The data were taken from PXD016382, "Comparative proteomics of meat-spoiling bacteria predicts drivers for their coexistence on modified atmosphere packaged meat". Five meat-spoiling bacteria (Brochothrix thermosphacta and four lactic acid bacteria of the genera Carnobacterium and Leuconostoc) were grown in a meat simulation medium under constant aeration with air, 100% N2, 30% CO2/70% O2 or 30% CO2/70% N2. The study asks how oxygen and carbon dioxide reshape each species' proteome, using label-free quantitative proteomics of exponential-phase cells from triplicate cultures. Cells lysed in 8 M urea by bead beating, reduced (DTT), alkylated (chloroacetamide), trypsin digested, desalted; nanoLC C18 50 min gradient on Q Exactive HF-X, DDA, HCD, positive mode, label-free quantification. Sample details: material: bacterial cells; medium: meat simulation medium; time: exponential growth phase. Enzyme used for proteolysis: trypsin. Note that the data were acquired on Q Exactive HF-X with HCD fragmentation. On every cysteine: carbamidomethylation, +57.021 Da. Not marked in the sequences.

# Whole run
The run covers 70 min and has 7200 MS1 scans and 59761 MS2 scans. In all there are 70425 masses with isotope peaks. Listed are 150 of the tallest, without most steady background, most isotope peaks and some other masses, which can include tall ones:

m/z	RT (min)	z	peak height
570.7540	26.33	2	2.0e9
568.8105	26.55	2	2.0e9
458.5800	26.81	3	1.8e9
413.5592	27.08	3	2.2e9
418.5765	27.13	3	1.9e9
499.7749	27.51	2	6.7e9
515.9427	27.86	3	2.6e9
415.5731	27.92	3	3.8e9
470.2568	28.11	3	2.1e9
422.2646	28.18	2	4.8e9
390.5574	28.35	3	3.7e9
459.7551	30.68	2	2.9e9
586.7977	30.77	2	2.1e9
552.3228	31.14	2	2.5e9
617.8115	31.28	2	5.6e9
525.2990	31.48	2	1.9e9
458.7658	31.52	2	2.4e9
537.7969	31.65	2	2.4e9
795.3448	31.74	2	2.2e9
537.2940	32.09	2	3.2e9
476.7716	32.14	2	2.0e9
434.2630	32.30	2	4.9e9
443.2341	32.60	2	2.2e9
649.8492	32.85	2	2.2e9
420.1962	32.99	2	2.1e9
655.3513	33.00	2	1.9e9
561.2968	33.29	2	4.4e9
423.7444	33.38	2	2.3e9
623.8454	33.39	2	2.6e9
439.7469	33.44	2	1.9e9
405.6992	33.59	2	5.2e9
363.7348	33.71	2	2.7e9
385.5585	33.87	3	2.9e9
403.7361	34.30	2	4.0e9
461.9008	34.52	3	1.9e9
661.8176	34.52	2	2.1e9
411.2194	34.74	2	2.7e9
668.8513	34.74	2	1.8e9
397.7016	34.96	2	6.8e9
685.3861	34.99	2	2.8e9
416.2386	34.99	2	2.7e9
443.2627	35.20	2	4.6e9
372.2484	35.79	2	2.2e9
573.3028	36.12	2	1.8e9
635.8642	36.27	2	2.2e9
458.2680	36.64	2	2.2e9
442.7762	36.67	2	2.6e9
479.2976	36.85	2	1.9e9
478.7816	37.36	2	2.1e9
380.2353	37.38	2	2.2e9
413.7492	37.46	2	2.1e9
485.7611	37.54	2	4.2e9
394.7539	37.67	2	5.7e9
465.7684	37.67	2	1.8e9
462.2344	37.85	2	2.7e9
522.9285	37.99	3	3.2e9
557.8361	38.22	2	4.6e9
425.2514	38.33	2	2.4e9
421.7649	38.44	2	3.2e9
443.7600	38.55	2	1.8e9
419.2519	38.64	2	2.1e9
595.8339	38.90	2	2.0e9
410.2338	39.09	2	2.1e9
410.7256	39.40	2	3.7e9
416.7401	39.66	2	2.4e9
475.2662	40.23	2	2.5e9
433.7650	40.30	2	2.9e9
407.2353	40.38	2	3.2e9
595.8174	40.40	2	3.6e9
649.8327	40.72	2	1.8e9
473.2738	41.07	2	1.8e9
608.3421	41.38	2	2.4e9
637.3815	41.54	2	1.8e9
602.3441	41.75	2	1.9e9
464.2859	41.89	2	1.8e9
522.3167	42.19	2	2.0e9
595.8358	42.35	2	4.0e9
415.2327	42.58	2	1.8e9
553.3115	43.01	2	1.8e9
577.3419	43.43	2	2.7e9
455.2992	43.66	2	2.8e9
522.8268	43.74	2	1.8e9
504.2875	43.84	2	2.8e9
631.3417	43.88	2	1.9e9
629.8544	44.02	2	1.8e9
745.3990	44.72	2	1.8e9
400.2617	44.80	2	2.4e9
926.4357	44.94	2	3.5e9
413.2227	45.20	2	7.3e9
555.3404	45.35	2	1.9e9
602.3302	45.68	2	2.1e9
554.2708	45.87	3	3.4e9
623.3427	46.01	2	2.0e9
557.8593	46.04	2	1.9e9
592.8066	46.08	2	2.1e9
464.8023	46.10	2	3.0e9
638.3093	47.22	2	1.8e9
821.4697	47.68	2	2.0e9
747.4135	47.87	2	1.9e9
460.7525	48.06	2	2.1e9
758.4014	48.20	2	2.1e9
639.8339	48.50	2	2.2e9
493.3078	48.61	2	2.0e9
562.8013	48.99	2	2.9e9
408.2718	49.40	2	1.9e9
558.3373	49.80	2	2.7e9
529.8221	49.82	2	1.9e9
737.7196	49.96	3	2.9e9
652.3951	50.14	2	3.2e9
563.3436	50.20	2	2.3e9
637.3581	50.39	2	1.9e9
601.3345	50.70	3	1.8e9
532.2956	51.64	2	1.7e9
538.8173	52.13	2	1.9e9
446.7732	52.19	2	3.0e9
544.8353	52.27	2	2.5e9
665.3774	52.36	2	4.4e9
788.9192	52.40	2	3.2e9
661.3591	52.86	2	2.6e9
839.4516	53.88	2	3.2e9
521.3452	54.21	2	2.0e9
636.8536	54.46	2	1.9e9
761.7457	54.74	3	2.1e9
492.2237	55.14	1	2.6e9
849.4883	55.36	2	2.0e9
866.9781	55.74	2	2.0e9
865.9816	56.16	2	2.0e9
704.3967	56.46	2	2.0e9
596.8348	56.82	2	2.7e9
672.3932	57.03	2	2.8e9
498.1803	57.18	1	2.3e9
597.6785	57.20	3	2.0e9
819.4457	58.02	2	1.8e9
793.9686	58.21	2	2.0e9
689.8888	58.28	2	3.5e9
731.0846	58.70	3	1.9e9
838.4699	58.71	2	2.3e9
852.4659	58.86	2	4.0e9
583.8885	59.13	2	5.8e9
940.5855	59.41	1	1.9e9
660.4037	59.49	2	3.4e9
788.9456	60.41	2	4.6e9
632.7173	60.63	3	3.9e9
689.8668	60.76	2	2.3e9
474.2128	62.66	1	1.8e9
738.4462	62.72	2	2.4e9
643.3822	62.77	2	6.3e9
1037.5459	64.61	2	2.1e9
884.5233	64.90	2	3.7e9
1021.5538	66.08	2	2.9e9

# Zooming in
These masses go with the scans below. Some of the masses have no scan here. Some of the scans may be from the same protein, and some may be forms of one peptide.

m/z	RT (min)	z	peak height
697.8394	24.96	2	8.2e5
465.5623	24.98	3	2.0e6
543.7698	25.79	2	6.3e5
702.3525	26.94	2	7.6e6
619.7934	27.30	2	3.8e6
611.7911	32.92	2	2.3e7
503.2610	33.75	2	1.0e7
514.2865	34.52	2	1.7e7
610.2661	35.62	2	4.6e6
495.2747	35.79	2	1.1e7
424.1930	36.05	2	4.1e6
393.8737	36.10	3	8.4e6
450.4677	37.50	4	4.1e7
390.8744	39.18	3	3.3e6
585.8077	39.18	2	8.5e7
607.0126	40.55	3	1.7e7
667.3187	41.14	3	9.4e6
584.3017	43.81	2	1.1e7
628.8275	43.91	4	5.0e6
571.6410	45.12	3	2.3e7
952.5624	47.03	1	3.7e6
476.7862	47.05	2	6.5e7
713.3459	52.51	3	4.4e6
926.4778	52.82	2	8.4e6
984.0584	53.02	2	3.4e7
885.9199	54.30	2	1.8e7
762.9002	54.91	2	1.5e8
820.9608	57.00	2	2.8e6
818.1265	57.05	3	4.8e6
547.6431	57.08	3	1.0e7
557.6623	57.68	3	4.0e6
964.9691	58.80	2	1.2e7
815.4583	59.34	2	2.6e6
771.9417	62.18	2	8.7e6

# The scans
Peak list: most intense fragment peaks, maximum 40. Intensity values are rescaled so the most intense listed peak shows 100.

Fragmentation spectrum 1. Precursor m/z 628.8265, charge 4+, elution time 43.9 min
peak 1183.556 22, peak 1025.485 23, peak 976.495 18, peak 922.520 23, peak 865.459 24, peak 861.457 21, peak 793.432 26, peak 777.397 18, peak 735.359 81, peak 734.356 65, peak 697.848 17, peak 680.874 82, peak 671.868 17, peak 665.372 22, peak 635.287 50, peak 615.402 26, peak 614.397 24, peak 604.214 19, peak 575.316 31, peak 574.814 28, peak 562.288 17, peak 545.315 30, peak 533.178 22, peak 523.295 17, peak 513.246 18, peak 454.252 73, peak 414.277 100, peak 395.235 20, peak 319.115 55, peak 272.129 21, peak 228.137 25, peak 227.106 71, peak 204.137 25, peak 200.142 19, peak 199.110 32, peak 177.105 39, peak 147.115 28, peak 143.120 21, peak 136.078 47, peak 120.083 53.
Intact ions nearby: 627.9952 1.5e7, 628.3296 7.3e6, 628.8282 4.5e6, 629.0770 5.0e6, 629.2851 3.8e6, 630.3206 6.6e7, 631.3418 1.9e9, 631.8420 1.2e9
Assigned peaks:
120.083,imm(F)
136.078,imm(Y)
147.115,y1
665.372,b6
697.848,y12++
777.397,y6
793.432,b7
976.495,y8
Ranking:
* LEHTLAQPEVFGDVAQTQTYHK (prob. 0.90)
Source protein: ABC transporter ATP-binding protein (CNY62_02695, A0A1D2L7Y9)

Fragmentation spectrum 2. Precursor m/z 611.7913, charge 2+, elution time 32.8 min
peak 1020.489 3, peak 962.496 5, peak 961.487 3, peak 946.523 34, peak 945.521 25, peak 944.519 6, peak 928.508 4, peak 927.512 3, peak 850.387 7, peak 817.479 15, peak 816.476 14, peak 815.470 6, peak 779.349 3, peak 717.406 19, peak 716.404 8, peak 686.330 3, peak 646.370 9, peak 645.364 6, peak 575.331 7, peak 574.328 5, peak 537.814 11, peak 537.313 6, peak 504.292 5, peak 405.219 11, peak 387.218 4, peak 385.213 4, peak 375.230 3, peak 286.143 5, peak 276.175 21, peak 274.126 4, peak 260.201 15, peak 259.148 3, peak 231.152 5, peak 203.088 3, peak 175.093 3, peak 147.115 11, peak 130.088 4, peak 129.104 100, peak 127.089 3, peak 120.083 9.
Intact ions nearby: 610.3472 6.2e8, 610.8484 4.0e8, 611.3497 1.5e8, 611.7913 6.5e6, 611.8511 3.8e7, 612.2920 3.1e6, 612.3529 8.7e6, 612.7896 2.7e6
Assigned peaks:
175.093,a2
203.088,b2
274.126,b3
779.349,y6
850.387,y7
1020.489,y9
Ranking:
* AMAVASEQEMR (prob. 0.90)
Source protein: Flotillin-like protein FloA (yqfA, A0A1D2LVS8)
Likely also present: FKEVAAAQDIK/2 at m/z 610.35, with y1 147.115, y2 260.201, b2 276.175, y3 375.230, b3 405.219, b4 504.292, y5 574.328, b5 575.331, y6 645.364, b6 646.370, y7 716.404, b7 717.406, y8 815.470, y9 944.519

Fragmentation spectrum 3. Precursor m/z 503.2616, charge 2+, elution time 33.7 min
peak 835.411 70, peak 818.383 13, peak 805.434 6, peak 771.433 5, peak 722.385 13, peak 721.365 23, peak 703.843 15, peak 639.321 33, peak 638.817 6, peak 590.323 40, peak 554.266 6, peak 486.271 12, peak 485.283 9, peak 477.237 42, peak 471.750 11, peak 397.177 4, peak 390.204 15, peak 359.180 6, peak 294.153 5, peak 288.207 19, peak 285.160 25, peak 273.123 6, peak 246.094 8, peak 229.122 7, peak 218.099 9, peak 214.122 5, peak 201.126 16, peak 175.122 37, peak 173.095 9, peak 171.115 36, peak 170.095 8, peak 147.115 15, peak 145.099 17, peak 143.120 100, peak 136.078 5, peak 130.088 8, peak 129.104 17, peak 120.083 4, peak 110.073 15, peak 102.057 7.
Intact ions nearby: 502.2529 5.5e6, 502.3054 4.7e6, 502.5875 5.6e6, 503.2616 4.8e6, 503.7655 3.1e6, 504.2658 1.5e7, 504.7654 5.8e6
Assigned peaks:
102.057,imm(E)
129.104,y1-H2O
130.088,y1-NH3
143.120,a2
147.115,y1
171.115,b2
201.126,int(LS)
214.122,int(VN)
218.099,int(NM-CO)
246.094,int(NM)
285.160,b3
359.180,int(NML)
390.204,y4
477.237,y5
590.323,y6
721.365,y7
818.383,y8-NH3
835.411,y8
Ranking:
* AVNMLSGGEK (prob. 0.99)
Source protein: ABC transporter ATP-binding protein (CNY62_02695, A0A1D2L7Y9)

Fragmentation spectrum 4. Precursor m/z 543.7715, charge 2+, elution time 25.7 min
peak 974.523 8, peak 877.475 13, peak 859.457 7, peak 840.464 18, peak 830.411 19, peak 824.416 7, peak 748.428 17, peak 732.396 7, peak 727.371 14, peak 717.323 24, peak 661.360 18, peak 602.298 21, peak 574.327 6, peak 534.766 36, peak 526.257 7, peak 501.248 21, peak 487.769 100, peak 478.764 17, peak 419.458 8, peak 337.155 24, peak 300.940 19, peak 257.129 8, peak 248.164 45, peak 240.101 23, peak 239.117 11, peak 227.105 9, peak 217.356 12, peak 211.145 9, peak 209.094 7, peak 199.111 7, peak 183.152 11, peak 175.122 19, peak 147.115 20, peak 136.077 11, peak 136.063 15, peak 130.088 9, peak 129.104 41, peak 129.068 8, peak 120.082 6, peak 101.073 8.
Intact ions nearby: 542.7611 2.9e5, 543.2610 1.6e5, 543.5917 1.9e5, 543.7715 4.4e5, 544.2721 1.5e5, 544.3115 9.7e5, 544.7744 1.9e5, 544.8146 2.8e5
Assigned peaks:
101.073,a1
175.122,y1
239.117,b2-H2O
240.101,b2-NH3
257.129,b2
501.248,y4
534.766,p-H2O++
602.298,y5
717.323,y6
830.411,y7
Ranking:
* QQIDTPNDR (prob. 0.99)
Source protein: ABC transporter ATP-binding protein (CNY62_02695, A0A1D2L7Y9)

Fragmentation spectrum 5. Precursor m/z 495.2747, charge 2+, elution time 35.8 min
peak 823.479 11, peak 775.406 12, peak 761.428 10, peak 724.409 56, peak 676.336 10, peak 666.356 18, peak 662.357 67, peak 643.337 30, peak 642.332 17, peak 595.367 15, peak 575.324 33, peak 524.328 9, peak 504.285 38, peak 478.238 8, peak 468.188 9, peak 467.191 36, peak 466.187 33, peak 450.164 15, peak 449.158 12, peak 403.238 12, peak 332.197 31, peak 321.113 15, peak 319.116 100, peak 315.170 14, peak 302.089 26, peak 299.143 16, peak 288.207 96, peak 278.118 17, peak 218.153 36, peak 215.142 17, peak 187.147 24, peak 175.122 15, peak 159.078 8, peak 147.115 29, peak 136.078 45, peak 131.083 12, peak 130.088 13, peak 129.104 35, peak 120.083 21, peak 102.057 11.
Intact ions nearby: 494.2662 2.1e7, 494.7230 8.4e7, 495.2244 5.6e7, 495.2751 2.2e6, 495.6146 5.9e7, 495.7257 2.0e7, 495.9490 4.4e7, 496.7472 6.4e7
Assigned peaks:
175.122,y1
187.147,a2
215.142,b2
676.336,y6
775.406,y7
Ranking:
* TLVIESDGR (prob. 0.90)
Source protein: DUF402 family protein (BTBSAS_260002, A0A1D2KWV4)

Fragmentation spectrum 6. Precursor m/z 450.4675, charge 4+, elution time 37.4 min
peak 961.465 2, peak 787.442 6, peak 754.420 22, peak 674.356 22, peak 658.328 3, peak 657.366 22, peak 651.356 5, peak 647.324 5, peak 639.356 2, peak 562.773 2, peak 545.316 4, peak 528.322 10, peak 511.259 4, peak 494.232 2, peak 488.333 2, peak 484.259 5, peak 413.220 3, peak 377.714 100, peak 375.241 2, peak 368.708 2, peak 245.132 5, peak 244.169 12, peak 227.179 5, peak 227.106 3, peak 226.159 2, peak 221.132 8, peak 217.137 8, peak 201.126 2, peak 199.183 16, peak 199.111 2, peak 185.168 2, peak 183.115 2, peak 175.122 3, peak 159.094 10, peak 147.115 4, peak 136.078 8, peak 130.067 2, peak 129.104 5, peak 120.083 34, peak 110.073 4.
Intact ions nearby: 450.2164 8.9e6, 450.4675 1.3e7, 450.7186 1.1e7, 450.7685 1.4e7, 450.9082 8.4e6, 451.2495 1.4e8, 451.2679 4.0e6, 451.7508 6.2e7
Assigned peaks: -
Ranking: no peptide assigned

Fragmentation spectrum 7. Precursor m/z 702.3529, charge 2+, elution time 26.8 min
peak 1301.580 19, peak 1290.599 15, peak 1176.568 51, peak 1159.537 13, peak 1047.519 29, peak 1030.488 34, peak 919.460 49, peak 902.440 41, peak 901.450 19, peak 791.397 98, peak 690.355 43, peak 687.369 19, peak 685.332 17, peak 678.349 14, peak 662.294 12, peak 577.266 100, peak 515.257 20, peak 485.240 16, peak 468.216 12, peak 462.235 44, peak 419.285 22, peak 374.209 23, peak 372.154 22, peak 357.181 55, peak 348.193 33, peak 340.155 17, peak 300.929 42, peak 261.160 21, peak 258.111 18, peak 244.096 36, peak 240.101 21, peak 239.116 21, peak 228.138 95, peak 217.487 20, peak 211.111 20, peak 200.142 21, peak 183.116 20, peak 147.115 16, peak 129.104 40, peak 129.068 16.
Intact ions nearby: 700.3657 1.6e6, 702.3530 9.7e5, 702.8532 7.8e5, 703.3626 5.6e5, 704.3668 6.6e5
Assigned peaks:
129.104,y1-H2O
147.115,y1
200.142,a2
211.111,b2-NH3
228.138,b2
240.101,int(EQ-H2O)
244.096,int(NE)
258.111,int(EQ)
261.160,y2
340.155,b3-NH3
348.193,y3
357.181,b3
372.154,int(NEQ)
462.235,y4
468.216,b4-NH3
485.240,b4
515.257,y9-H2O++
577.266,y5
690.355,y6
791.397,y7
901.450,y8-H2O
902.440,y8-NH3
919.460,y8
1030.488,y9-NH3
1047.519,y9
1159.537,y10-NH3
1176.568,y10
1290.599,y11
Ranking:
* INEQQTIDNSNK (prob. 0.99)
Source protein: DUF4430 domain-containing protein (CNY62_07700, A0A1D2LEV9)

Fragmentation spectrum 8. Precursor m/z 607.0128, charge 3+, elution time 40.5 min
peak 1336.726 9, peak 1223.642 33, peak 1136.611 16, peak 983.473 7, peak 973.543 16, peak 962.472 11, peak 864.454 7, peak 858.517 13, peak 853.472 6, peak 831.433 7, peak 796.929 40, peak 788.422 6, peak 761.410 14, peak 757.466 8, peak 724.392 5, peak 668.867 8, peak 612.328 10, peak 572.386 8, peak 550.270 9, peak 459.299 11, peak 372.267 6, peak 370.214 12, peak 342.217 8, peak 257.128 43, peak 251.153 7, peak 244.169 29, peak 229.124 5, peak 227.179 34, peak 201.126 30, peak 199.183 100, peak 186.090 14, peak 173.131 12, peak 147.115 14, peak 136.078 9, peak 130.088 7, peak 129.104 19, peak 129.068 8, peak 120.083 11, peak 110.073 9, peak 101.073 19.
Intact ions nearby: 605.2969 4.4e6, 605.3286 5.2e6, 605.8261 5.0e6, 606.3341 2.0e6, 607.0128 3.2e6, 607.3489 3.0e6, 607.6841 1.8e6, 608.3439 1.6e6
Assigned peaks:
101.073,imm(Q)
129.068,int(AG)
129.104,y1-H2O
130.088,y1-NH3
136.078,imm(Y)
147.115,y1
173.131,int(IS-CO)
186.090,int(GQ)
199.183,a2
201.126,int(IS)
227.179,b2
244.169,y2
257.128,int(AGQ)
370.214,int(IAGQ)
372.267,y3
459.299,y4
572.386,y5
612.328,y11++
668.867,y12++
724.392,y13-NH3++
757.466,y7
761.410,y14++
796.929,y15++
853.472,y16++
858.517,y8
973.543,y9
1136.611,y10
1223.642,y11
1336.726,y12
Ranking:
* IIAGQISYDTGQISKPK (prob. 0.99)
Source protein: ABC transporter ATP-binding protein (CNY62_02695, A0A1D2L7Y9)

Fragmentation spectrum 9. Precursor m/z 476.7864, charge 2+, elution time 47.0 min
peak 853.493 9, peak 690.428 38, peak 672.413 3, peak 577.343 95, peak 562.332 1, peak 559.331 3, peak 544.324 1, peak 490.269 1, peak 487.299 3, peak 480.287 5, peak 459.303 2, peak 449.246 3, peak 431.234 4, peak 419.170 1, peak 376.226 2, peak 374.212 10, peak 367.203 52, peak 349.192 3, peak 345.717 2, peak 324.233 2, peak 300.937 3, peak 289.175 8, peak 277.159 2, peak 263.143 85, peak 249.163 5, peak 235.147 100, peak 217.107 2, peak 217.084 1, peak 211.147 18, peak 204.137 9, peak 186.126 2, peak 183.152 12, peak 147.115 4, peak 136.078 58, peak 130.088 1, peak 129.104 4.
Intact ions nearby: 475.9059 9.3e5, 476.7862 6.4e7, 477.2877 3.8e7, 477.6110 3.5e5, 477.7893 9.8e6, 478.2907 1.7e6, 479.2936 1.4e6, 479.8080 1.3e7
Assigned peaks:
129.104,y1-H2O
130.088,y1-NH3
136.078,imm(Y)
147.115,y1
183.152,int(IP-CO)
186.126,y2-H2O
204.137,y2
211.147,int(IP)
235.147,a2
249.163,int(YI-CO)
263.143,b2
277.159,int(YI)
289.175,y5++
324.233,int(IPI)
345.717,y6++
349.192,y3-H2O
367.203,y3
374.212,int(YIP)
376.226,b3
431.234,int(PIYG)
480.287,y4
487.299,int(YIPI)
577.343,y5
690.428,y6
853.493,y7
Ranking:
* VYIPIYGK (prob. 0.99)
Source protein: RNA methyltransferase (rlmBB, A0A1D2LU52)

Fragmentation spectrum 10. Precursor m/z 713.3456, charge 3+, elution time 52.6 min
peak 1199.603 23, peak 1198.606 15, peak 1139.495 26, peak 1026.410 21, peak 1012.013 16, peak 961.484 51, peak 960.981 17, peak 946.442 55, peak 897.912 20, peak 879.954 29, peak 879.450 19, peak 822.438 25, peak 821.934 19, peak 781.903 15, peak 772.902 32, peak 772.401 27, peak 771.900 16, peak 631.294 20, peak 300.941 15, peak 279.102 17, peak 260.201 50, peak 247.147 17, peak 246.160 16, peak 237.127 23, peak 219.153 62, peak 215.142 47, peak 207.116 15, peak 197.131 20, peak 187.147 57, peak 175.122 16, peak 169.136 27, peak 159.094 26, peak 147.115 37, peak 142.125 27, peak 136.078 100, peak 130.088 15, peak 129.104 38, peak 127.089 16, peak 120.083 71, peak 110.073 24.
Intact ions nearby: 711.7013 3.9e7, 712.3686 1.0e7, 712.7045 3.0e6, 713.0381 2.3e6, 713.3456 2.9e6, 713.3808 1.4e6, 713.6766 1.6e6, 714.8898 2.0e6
Assigned peaks:
110.073,imm(H)
120.083,imm(F)
136.078,imm(Y)
175.122,y1
219.153,a2
246.160,y2
247.147,b2
631.294,y16+++
897.912,y15++
946.442,y16++
1026.410,y8
1139.495,y9
Ranking:
* VFPNGSFHLLDEDEYEAR (prob. 0.90)
Source protein: DUF402 family protein (BTBSAS_260002, A0A1D2KWV4)

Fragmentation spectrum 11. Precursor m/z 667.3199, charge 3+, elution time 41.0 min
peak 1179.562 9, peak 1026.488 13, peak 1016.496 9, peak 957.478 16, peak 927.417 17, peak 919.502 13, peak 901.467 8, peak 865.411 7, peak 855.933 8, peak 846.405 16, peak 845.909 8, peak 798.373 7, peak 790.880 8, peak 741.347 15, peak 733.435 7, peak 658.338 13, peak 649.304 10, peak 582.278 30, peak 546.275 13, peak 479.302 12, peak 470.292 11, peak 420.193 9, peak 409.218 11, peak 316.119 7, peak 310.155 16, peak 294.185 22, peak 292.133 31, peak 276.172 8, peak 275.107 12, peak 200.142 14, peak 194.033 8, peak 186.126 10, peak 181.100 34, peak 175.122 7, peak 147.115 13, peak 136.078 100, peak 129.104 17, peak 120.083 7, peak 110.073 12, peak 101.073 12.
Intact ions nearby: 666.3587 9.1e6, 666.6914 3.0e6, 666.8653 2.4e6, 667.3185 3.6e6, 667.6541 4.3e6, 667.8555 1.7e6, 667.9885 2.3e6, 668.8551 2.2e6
Assigned peaks:
101.073,imm(Q)
110.073,imm(H)
120.083,imm(F)
129.104,y1-H2O
136.078,imm(Y)
147.115,y1
275.107,b2-NH3
276.172,y2-H2O
292.133,b2
294.185,y2
409.218,y3
420.193,b3
546.275,y4
741.347,y12++
790.880,y13++
845.909,y14-H2O++
846.405,y14-NH3++
901.467,y7
927.417,b15++
1016.496,y8
1179.562,y9
Ranking:
* YQQVSSQYDNLQHDFK (prob. 0.99)
Source protein: ABC transporter ATP-binding protein (CNY62_02695, A0A1D2L7Y9)

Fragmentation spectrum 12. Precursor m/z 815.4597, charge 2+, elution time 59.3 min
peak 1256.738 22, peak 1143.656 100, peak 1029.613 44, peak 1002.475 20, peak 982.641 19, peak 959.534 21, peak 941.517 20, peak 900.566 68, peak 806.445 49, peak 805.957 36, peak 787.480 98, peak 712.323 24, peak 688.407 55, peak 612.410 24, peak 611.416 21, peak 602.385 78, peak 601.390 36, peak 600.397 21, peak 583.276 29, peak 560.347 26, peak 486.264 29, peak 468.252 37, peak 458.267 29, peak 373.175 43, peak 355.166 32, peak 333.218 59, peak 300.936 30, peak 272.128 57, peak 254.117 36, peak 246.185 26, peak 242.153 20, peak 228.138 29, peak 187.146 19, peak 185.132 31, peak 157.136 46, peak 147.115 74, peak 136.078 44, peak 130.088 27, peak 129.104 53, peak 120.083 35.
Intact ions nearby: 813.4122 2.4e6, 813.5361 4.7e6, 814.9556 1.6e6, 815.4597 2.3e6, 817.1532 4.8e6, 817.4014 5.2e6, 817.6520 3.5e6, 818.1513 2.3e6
Assigned peaks: -
Ranking: unidentified

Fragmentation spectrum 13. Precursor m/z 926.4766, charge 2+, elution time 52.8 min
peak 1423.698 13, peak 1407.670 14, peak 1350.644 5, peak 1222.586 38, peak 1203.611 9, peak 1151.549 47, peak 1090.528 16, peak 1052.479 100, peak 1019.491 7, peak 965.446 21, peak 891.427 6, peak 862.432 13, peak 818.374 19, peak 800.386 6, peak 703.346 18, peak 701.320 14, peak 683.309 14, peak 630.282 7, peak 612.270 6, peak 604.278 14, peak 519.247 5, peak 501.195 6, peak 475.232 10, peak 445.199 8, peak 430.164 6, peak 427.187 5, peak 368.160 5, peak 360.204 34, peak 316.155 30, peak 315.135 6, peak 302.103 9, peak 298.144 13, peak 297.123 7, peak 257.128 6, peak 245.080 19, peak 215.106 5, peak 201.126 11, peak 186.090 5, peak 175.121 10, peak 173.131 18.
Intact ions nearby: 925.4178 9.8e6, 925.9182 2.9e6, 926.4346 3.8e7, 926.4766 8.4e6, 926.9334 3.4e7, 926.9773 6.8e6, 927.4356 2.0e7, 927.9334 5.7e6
Assigned peaks:
175.121,y1
215.106,b2
298.144,b3-H2O
316.155,b3
703.346,y13-H2O++
891.427,y8
1019.491,y9
1090.528,y10
1203.611,y11
1423.698,y13
Ranking:
* DVTIGYLAQNTGLESDR (prob. 0.90)
Source protein: ABC transporter ATP-binding protein (CNY62_02695, A0A1D2L7Y9)
Likely also present: SLDEGQAVSFDVEDGQR/2 at m/z 926.43, with b2 201.126, y3 360.204, b4 445.199, y4 475.232, y5 604.278, b6 630.282, b7 701.320, b8 800.386, y7 818.374, y8 965.446, y9 1052.479, y10 1151.549, y11 1222.586, y12 1350.644, y13 1407.670

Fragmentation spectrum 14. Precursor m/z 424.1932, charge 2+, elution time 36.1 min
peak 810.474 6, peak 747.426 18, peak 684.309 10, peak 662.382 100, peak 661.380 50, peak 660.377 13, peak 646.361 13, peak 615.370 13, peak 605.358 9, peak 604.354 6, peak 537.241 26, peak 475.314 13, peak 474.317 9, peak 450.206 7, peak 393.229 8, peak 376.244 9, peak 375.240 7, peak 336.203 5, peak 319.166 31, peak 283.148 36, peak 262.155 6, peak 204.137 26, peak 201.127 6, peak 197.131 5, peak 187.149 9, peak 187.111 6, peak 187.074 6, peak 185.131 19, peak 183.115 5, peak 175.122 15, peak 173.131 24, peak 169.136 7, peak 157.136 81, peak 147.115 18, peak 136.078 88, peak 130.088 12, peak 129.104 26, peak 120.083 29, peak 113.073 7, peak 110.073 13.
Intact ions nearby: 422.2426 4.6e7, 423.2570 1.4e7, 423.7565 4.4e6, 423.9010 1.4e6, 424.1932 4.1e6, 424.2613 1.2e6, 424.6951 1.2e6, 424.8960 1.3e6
Assigned peaks:
120.083,imm(F)
129.104,y1-H2O
130.088,y1-NH3
136.078,imm(Y)
147.115,y1
187.111,y2-NH3
204.137,y2
283.148,a2
319.166,y3
450.206,y4
537.241,y5
684.309,y6
Ranking:
* YFSMN(+0.98)GK (prob. 0.99)
Source protein: MurR/RpiR family transcriptional regulator (BTBSAS_20054, A0A1D2K6E9)

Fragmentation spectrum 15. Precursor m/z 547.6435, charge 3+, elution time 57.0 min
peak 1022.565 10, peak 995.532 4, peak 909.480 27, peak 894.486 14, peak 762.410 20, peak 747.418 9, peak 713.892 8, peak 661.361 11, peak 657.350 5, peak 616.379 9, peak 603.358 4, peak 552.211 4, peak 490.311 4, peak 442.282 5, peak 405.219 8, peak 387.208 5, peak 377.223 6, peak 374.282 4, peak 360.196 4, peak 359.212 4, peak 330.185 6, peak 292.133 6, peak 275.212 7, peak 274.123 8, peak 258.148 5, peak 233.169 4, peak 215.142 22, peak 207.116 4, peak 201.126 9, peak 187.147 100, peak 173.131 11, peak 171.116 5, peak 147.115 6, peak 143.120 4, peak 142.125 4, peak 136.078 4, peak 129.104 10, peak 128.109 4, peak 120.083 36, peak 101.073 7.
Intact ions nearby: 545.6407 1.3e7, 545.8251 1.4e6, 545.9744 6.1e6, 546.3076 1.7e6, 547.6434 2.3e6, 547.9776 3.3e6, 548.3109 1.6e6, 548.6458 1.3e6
Assigned peaks:
120.083,imm(F)
129.104,y1-H2O
143.120,int(LG-CO)
147.115,y1
171.116,int(LG)
187.147,a2
215.142,b2
258.148,int(LGS)
274.123,int(GSF-H2O)
275.212,y2
292.133,int(GSF)
374.282,y3
405.219,int(LGSF)
657.350,y12++
661.361,y6
713.892,y13++
762.410,y7
909.480,y8
1022.565,y9
Ranking:
* TILGSFLFTGDDVKK (prob. 0.99)
Source protein: ABC transporter ATP-binding protein (CNY62_02695, A0A1D2L7Y9)
Likely also present: VTFMGELLGK/2 at m/z 547.81, with b2 201.126, y6 616.379, y7 747.418, y8 894.486, y9 995.532

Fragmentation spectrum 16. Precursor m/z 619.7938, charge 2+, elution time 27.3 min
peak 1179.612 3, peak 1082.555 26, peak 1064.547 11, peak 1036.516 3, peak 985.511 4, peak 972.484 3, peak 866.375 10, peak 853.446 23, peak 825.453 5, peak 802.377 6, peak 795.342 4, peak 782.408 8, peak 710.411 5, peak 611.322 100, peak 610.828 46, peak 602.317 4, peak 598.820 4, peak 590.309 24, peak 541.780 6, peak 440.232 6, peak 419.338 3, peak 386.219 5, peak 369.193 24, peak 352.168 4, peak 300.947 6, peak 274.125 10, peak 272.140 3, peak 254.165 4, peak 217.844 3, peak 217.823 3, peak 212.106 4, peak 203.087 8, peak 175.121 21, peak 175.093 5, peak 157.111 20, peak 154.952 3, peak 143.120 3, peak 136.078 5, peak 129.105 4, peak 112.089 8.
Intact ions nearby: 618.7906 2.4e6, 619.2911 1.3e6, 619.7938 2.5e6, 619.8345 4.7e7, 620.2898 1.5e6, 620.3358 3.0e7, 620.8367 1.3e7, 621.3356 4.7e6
Compared with scan 2, the neutral mass is about 16.01 Da heavier. The peaks in common include that scan's b2 and b3. Moved by the same mass: scan 2's y6 to 795.342, y7 to 866.375.
Assigned peaks:
112.089,imm(R-NH3)
157.111,y1-H2O
175.093,a2
175.121,y1
203.087,b2
274.125,b3
795.342,y6
802.377,y7-CH4SO
866.375,y7
972.484,y9-CH4SO
Ranking:
* AMAVASEQEM(+15.99)R (prob. 0.90)
Source protein: Flotillin-like protein FloA (yqfA, A0A1D2LVS8)
Likely also present: RPGSMGPVAPNR/2 at m/z 619.83, with b2 254.165, y3 386.219, b8 782.408, b9 853.446, b11 1064.547, y11 1082.555

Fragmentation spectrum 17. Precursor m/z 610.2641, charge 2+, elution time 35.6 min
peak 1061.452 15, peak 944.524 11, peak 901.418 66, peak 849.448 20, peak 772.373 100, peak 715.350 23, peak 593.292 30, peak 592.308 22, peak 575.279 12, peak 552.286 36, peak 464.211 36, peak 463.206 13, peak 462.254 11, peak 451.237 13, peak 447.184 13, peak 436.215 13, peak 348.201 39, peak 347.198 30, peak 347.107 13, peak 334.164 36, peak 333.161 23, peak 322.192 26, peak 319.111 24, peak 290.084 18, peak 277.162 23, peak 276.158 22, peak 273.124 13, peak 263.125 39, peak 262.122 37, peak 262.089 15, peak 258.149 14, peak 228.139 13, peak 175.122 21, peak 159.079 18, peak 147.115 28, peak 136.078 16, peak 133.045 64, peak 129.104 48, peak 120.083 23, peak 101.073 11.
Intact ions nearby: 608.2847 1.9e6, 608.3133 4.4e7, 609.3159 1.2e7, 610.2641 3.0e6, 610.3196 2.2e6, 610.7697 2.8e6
Assigned peaks:
120.083,imm(F)
133.045,imm(C(cam))
136.078,imm(Y)
159.079,b2
175.122,y1
319.111,b3
322.192,y2
347.107,int(GCE)
451.237,y3
552.286,y4
715.350,y5
772.373,y6
901.418,y7
1061.452,y8
Ranking:
* TGCEGYTEFR (prob. 0.99)
Source protein: MurR/RpiR family transcriptional regulator (BTBSAS_20054, A0A1D2K6E9)

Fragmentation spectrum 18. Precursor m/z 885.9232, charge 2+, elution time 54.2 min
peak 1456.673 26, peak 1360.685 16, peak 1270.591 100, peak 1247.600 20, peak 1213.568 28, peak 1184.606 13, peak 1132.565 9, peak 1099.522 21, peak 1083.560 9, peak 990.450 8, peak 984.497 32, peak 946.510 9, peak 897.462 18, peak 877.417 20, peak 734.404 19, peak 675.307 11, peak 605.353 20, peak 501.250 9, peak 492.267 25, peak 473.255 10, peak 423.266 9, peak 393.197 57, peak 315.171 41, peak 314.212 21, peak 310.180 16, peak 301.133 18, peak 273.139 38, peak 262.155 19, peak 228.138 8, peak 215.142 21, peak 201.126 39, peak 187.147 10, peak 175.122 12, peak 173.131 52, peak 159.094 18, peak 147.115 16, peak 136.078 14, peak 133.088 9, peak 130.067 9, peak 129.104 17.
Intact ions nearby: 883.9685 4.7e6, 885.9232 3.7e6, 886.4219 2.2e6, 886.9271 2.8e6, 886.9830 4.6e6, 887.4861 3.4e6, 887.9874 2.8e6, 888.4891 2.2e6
Assigned peaks:
136.078,imm(Y)
159.094,imm(W)
173.131,a2
175.122,y1
201.126,b2
228.138,int(LN)
262.155,y2
273.139,int(NW-CO)
301.133,int(NW)
315.171,b3
393.197,y3
473.255,a4
492.267,y4
501.250,b4
605.353,y5
877.417,p-NH3++
897.462,y7
984.497,y8
1099.522,y9
1213.568,y10
1270.591,y11
1456.673,y12
Ranking:
* SLNWGNDSYELVMSR (prob. 0.99)
Source protein: Transcriptional repressor (yerC, A0A1D2LXI4)

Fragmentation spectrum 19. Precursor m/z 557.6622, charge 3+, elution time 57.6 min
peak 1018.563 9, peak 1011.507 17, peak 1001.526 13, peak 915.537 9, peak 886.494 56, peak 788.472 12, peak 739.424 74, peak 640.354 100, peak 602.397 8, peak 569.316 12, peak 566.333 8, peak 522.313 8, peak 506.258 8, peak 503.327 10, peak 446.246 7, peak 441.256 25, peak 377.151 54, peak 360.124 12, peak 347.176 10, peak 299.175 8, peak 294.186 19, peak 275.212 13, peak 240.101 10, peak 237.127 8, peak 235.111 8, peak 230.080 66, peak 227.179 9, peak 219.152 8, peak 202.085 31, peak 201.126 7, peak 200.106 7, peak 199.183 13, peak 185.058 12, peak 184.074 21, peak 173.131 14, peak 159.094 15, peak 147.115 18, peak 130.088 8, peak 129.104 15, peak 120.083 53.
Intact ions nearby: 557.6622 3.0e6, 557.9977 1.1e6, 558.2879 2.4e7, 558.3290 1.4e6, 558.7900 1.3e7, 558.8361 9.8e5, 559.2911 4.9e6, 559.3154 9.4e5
Assigned peaks:
129.104,y1-H2O
130.088,y1-NH3
147.115,y1
159.094,imm(W)
240.101,b2-NH3
275.212,y2
503.327,y4
522.313,b5-H2O
566.333,y9++
602.397,y5
788.472,y6
1018.563,y8
Ranking:
* QQLGILTEWVLDKK (prob. 0.99)
Source protein: DUF402 family protein (BTBSAS_260002, A0A1D2KWV4)
Likely also present: NDFVAQFFK/2 at m/z 558.29, with b2 230.080, y2 294.186, b3 377.151, y3 441.256, y4 569.316, y5 640.354, y6 739.424, y7 886.494, y8 1001.526

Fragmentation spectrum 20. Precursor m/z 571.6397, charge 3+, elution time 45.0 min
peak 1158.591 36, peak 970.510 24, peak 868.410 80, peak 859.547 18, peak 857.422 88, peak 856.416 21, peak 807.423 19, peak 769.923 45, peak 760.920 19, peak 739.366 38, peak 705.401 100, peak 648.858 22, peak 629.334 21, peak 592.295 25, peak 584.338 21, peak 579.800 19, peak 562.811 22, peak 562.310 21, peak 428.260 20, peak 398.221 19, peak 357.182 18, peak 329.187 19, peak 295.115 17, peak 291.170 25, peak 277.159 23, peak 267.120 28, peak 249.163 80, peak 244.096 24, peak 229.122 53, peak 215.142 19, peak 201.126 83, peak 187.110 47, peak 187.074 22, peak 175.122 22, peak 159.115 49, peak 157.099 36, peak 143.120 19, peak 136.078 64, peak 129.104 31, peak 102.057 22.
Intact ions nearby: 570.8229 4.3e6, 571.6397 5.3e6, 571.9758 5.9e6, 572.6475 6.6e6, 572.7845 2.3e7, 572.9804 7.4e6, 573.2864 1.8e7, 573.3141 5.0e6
Assigned peaks:
102.057,imm(E)
129.104,a2
157.099,b2
244.096,int(GEG)
357.182,int(GEGI)
398.221,y3
579.800,y11++
629.334,y12++
807.423,y16++
857.422,y8
970.510,y9
1158.591,y11
Ranking:
* VGEGIVSTIGSSVEHNK (prob. 0.99)
Source protein: Flotillin-like protein FloA (yqfA, A0A1D2LVS8)

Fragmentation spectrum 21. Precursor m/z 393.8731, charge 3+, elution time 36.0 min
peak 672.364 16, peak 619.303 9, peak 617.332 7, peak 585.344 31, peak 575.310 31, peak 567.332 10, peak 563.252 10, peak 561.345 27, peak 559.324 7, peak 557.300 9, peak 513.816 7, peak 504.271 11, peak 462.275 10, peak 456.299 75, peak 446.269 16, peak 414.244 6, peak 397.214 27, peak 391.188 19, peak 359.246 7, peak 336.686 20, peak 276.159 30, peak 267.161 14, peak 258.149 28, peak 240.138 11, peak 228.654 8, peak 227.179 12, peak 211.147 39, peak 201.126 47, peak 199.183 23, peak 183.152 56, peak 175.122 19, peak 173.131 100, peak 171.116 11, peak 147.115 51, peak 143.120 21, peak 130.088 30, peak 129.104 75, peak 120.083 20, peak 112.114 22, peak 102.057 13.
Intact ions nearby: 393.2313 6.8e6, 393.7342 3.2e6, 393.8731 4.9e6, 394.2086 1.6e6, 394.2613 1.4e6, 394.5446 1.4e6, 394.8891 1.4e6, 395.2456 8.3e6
Assigned peaks:
130.088,y1-NH3
147.115,y1
258.149,y2-H2O
276.159,y2
504.271,y4
557.300,y5-H2O
575.310,y5
Ranking:
* LEQYAADLEK (prob. 0.75)
Source protein: ABC transporter ATP-binding protein (CNY62_02695, A0A1D2L7Y9), if the peptide is right

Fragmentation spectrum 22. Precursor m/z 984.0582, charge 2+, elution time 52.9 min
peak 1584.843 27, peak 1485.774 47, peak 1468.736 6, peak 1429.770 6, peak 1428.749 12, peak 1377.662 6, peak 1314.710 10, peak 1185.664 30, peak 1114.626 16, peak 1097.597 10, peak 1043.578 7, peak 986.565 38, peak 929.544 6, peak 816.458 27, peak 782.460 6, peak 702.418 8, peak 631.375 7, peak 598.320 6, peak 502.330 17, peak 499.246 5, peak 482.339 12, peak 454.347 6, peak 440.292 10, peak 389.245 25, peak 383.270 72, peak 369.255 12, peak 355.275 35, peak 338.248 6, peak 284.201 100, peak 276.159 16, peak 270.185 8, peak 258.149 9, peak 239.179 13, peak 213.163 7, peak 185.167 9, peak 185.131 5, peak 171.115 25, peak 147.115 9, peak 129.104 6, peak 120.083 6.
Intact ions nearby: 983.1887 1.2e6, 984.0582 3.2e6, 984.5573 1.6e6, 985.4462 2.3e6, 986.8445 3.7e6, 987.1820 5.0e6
Assigned peaks:
129.104,y1-H2O
147.115,y1
171.115,b2
185.131,int(AL)
185.167,int(LV-CO)
213.163,int(LV)
258.149,y2-H2O
276.159,y2
284.201,b3
355.275,a4
369.255,int(LVVG)
383.270,b4
389.245,y3
454.347,a5
482.339,b5
502.330,y4
631.375,y5
702.418,y6
816.458,y7
929.544,y8
986.565,y9
1097.597,y10-NH3
1114.626,y10
1185.664,y11
1314.710,y12
1428.749,y13
1468.736,y14-NH3
1485.774,y14
1584.843,y15
Ranking:
* VALVVGNEAQGINAEIIEK (prob. 0.99)
Source protein: RNA methyltransferase (rlmBB, A0A1D2LU52)

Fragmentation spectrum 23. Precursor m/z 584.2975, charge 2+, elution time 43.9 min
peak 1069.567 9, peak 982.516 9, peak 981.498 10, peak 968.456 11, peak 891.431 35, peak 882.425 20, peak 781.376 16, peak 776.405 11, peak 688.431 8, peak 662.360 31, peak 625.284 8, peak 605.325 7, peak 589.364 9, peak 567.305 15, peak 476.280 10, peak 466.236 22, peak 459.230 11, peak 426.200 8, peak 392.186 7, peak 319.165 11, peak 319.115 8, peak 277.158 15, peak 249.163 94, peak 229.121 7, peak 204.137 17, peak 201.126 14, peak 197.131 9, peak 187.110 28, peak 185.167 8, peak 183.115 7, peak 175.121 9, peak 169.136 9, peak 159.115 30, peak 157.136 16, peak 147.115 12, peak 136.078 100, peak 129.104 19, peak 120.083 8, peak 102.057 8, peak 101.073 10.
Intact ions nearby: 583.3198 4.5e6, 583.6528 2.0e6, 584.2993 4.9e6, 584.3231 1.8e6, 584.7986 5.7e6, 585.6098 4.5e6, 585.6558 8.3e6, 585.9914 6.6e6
Assigned peaks:
120.083,imm(F)
129.104,y1-H2O
136.078,imm(Y)
147.115,y1
169.136,int(PV-CO)
187.110,y2-NH3
197.131,int(PV)
201.126,int(ID-CO)
204.137,y2
229.121,int(ID)
249.163,a2
277.158,b2
319.165,y3
392.186,b3
459.230,int(PVFD)
466.236,y4
662.360,y6
776.405,y7
891.431,y8
Ranking:
* YIDNPVFDGK (prob. 0.99)
Source protein: MurR/RpiR family transcriptional regulator (BTBSAS_20054, A0A1D2K6E9)

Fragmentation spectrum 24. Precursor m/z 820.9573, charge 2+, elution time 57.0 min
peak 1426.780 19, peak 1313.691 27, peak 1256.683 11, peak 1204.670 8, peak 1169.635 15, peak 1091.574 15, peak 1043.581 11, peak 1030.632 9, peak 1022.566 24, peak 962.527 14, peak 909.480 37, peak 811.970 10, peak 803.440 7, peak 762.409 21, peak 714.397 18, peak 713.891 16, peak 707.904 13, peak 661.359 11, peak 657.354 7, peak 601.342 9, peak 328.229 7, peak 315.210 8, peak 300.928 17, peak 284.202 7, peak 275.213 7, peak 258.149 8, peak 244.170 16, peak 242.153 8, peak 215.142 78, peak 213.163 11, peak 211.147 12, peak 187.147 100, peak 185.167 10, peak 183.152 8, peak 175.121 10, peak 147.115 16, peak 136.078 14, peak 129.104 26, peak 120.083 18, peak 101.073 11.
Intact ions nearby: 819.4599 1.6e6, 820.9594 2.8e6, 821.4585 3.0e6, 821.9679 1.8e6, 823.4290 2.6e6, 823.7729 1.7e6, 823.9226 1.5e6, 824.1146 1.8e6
The same neutral mass as scan 15, in a different charge state and at about the same time. Shared peaks include scan 15's y1, y2, y6, y7, y8, y9, y12++ and y13++.
Assigned peaks:
120.083,imm(F)
129.104,y1-H2O
147.115,y1
187.147,a2
215.142,b2
258.149,int(LGS)
275.213,y2
284.202,int(ILG)
328.229,b3
601.342,b6-H2O
657.354,y12++
661.359,y6
713.891,y13++
714.397,y13++ isotope
762.409,y7
909.480,y8
1022.566,y9
1169.635,y10
1313.691,y12
1426.780,y13
Ranking:
* TILGSFLFTGDDVKK (prob. 0.99)
Source protein: ABC transporter ATP-binding protein (CNY62_02695, A0A1D2L7Y9)

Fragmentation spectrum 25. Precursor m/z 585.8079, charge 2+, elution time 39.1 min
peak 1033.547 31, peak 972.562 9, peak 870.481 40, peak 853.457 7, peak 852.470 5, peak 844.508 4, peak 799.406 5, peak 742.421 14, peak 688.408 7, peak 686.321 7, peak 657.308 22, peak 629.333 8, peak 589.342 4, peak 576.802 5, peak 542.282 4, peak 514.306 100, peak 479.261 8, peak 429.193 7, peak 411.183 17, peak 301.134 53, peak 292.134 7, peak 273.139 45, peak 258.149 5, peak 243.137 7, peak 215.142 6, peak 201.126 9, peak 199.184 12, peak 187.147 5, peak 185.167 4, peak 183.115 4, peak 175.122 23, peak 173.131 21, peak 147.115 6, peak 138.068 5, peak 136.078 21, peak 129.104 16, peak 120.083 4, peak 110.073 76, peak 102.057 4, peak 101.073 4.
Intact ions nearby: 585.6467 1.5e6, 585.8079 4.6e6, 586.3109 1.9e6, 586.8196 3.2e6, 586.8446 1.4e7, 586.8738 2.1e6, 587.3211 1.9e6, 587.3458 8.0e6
Assigned peaks:
101.073,imm(Q)
102.057,imm(E)
110.073,imm(H)
136.078,imm(Y)
175.122,y1
215.142,int(LE-CO)
243.137,int(LE)
273.139,a2
292.134,int(YQ)
301.134,b2
411.183,b3-H2O
429.193,b3
514.306,y4
542.282,b4
576.802,p-H2O++
629.333,y5
657.308,b5
742.421,y6
852.470,y7-H2O
853.457,y7-NH3
870.481,y7
1033.547,y8
Ranking:
* HYQIDPLER (prob. 0.99)
Source protein: RNA methyltransferase (rlmBB, A0A1D2LU52)

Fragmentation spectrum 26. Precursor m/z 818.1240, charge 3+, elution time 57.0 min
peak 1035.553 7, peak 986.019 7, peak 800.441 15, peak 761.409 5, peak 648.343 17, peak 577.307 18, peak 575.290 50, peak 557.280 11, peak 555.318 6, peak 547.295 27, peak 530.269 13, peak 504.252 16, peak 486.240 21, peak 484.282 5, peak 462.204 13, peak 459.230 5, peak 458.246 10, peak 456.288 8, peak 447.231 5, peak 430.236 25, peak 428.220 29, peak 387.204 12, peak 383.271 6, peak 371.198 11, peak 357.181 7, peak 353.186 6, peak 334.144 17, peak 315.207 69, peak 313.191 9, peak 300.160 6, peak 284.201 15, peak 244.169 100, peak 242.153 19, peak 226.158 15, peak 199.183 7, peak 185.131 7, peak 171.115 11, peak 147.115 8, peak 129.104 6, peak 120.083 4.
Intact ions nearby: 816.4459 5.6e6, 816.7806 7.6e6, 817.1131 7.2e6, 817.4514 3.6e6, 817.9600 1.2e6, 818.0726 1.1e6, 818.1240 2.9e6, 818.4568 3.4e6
Against scan 22, the neutral mass is about 485.25 Da heavier. The peaks in common include that scan's b2, b3, b4 and y1. Moved by the same mass: scan 22's y2 to 761.409 (y6 here).
Assigned peaks:
129.104,y1-H2O
147.115,y1
171.115,b2
284.201,b3
383.271,b4
761.409,y6
800.441,y14++
986.019,y18++
1035.553,y19++
Ranking:
* VALVVGNEAQGINAEIIEKLDEK (prob. 0.90)
Source protein: RNA methyltransferase (rlmBB, A0A1D2LU52)

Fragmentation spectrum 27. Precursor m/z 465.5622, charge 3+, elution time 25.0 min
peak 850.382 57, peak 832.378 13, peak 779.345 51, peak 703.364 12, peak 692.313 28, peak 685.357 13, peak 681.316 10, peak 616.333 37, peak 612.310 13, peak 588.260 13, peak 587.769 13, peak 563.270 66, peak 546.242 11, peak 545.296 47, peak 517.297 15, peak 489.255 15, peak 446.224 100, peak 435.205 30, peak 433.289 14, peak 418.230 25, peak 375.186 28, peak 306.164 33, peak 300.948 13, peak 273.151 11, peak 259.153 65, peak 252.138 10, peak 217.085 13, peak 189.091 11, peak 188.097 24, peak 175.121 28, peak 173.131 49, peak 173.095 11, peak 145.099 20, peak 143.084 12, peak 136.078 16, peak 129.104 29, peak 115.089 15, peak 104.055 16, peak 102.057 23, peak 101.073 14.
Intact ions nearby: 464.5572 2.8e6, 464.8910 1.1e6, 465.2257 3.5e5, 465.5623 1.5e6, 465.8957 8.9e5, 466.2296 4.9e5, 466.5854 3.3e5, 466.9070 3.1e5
Relative to scan 2, the neutral mass is about 172.10 Da heavier. The peaks in common include that scan's y6 and y7. Shifted by that mass: that scan's b2 to 375.186 (b3 here), b3 to 446.224 (b4 here).
Assigned peaks:
101.073,imm(Q)
102.057,imm(E)
104.055,imm(M)
175.121,y1
188.097,b3++
189.091,int(SE-CO)
217.085,int(SE)
273.151,b5++
306.164,y2
375.186,b3
418.230,a4
435.205,y3
446.224,b4
517.297,a5
545.296,b5
546.242,y4-NH3
563.270,y4
616.333,b6
685.357,b7-H2O
692.313,y5
703.364,b7
779.345,y6
832.378,y7-H2O
850.382,y7
Ranking:
* RAM(+15.99)AVASEQEMR (prob. 0.99)
Source protein: Flotillin-like protein FloA (yqfA, A0A1D2LVS8)

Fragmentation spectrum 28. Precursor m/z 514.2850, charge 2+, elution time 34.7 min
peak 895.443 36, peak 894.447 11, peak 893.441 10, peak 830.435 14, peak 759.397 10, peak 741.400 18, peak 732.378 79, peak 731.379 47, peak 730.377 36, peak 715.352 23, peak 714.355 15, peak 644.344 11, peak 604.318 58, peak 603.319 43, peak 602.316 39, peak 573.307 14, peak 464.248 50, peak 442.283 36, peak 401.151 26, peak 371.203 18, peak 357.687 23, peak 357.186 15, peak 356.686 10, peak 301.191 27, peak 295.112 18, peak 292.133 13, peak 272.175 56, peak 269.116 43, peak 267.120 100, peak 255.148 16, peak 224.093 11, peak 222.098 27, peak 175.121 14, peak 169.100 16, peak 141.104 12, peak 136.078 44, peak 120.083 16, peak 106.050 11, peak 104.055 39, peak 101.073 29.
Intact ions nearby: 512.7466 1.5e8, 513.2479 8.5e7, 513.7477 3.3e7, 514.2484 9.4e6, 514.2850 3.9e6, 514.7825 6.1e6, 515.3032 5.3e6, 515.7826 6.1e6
Assigned peaks: -
Ranking: unassigned

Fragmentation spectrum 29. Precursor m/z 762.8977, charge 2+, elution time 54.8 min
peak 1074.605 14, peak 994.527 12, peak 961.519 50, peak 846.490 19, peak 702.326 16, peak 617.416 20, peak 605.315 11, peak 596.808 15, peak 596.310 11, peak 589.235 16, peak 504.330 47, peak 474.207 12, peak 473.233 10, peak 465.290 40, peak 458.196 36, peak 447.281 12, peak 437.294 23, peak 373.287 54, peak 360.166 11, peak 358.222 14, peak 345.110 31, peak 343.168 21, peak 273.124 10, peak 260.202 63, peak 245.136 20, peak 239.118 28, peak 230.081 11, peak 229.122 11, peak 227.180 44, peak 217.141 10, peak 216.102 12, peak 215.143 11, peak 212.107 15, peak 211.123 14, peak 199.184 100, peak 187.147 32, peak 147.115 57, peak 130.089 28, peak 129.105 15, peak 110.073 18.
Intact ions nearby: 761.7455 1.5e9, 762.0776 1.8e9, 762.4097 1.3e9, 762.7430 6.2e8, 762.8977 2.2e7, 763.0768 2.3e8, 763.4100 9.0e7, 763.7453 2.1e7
Assigned peaks: -
Ranking: no peptide assigned

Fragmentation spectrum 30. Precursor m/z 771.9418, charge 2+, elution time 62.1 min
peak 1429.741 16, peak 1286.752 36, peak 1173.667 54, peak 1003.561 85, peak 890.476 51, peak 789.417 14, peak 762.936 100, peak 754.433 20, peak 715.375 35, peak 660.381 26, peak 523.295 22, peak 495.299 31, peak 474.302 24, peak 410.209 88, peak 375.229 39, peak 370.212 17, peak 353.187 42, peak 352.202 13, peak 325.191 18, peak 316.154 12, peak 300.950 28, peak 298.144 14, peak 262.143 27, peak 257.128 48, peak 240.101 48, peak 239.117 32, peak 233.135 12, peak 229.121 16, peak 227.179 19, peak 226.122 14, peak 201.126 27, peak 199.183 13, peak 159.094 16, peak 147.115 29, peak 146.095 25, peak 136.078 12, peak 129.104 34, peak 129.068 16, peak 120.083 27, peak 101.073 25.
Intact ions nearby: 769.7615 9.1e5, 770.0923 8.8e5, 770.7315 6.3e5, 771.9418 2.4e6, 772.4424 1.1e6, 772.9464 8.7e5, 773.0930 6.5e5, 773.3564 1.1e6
Relative to scan 19, this peptide measures about 128.10 Da lighter. Shared peaks include that scan's y1. Moved by the same mass: that scan's y4 to 375.229 (y3 here), y5 to 474.302 (y4 here), y6 to 660.381 (y5 here), y8 to 890.476 (y7 here).
Assigned peaks:
101.073,a1
129.104,y1-H2O
147.115,y1
159.094,imm(W)
199.183,int(IL-CO)
201.126,int(LD-CO)
227.179,int(IL)
229.121,int(LD)
239.117,b2-H2O
240.101,b2-NH3
257.128,b2
262.143,y2
352.202,b3-H2O
353.187,b3-NH3
370.212,b3
375.229,y3
410.209,b4-NH3
474.302,y4
523.295,b5-NH3
660.381,y5
762.936,p-H2O++
890.476,y7
1003.561,y8
1173.667,y10
1286.752,y11
Ranking:
* QQLGILTEWVLDK (prob. 0.99)
Source protein: DUF402 family protein (BTBSAS_260002, A0A1D2KWV4)

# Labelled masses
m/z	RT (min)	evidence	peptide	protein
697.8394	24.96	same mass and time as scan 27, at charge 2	RAM(+15.99)AVASEQEMR	yqfA
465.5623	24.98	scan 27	RAM(+15.99)AVASEQEMR	yqfA
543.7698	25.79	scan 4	QQIDTPNDR	ABC transporter ATP-binding protein (A0A1D2L7Y9)
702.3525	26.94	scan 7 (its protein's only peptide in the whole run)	INEQQTIDNSNK	DUF4430 domain-containing protein (A0A1D2LEV9) (rests on one peptide)
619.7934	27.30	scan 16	AMAVASEQEM(+15.99)R	yqfA
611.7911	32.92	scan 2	AMAVASEQEMR	yqfA
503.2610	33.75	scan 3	AVNMLSGGEK	ABC transporter ATP-binding protein (A0A1D2L7Y9)
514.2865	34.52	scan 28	not assigned	-
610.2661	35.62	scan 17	TGCEGYTEFR	MurR/RpiR family transcriptional regulator (A0A1D2K6E9)
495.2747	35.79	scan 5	TLVIESDGR	DUF402 family protein (A0A1D2KWV4)
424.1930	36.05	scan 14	YFSMN(+0.98)GK	MurR/RpiR family transcriptional regulator (A0A1D2K6E9)
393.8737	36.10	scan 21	LEQYAADLEK (uncertain)	ABC transporter ATP-binding protein (A0A1D2L7Y9), if the peptide is right
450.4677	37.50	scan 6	not assigned	-
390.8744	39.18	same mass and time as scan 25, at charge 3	HYQIDPLER	rlmBB
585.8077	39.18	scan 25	HYQIDPLER	rlmBB
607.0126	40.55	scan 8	IIAGQISYDTGQISKPK	ABC transporter ATP-binding protein (A0A1D2L7Y9)
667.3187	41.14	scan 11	YQQVSSQYDNLQHDFK	ABC transporter ATP-binding protein (A0A1D2L7Y9)
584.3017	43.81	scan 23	YIDNPVFDGK	MurR/RpiR family transcriptional regulator (A0A1D2K6E9)
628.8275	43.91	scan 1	LEHTLAQPEVFGDVAQTQTYHK	ABC transporter ATP-binding protein (A0A1D2L7Y9)
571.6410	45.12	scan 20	VGEGIVSTIGSSVEHNK	yqfA
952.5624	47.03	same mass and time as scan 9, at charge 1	VYIPIYGK	rlmBB
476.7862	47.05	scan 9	VYIPIYGK	rlmBB
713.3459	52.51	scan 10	VFPNGSFHLLDEDEYEAR	DUF402 family protein (A0A1D2KWV4)
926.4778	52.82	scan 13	DVTIGYLAQNTGLESDR	ABC transporter ATP-binding protein (A0A1D2L7Y9)
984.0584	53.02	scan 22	VALVVGNEAQGINAEIIEK	rlmBB
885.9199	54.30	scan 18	SLNWGNDSYELVMSR	yerC
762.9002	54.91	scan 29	not assigned	-
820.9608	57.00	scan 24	TILGSFLFTGDDVKK	ABC transporter ATP-binding protein (A0A1D2L7Y9)
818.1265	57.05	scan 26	VALVVGNEAQGINAEIIEKLDEK	rlmBB
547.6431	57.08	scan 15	TILGSFLFTGDDVKK	ABC transporter ATP-binding protein (A0A1D2L7Y9)
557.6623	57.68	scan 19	QQLGILTEWVLDKK	DUF402 family protein (A0A1D2KWV4)
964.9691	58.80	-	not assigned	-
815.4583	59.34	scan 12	not assigned	-
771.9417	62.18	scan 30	QQLGILTEWVLDK	DUF402 family protein (A0A1D2KWV4)

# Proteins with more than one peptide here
- Scans 1, 3, 4, 8, 11, 13, 15 and 24: 7 peptides of ABC transporter ATP-binding protein (CNY62_02695, A0A1D2L7Y9). These scans cover residues 48-81, 120-135, 429-453, 554-562 and 600-621 of its 642 residues. Scan 21 may belong here too.
- Scans 2, 16, 20 and 27: 3 peptides of Flotillin-like protein FloA (yqfA, A0A1D2LVS8). These scans cover residues 179-195 and 258-269 of its 335 residues.
- Scans 5, 10, 19 and 30: 4 peptides of DUF402 family protein (BTBSAS_260002, A0A1D2KWV4). These scans cover residues 45-53, 110-127 and 143-156 of its 187 residues.
- Scans 9, 22, 25 and 26: 4 peptides of RNA methyltransferase (rlmBB, A0A1D2LU52). These scans cover residues 195-234 of its 260 residues.
- Scans 14, 17 and 23: 3 peptides of MurR/RpiR family transcriptional regulator (BTBSAS_20054, A0A1D2K6E9). These scans cover residues 54-63, 92-101 and 133-139 of its 241 residues.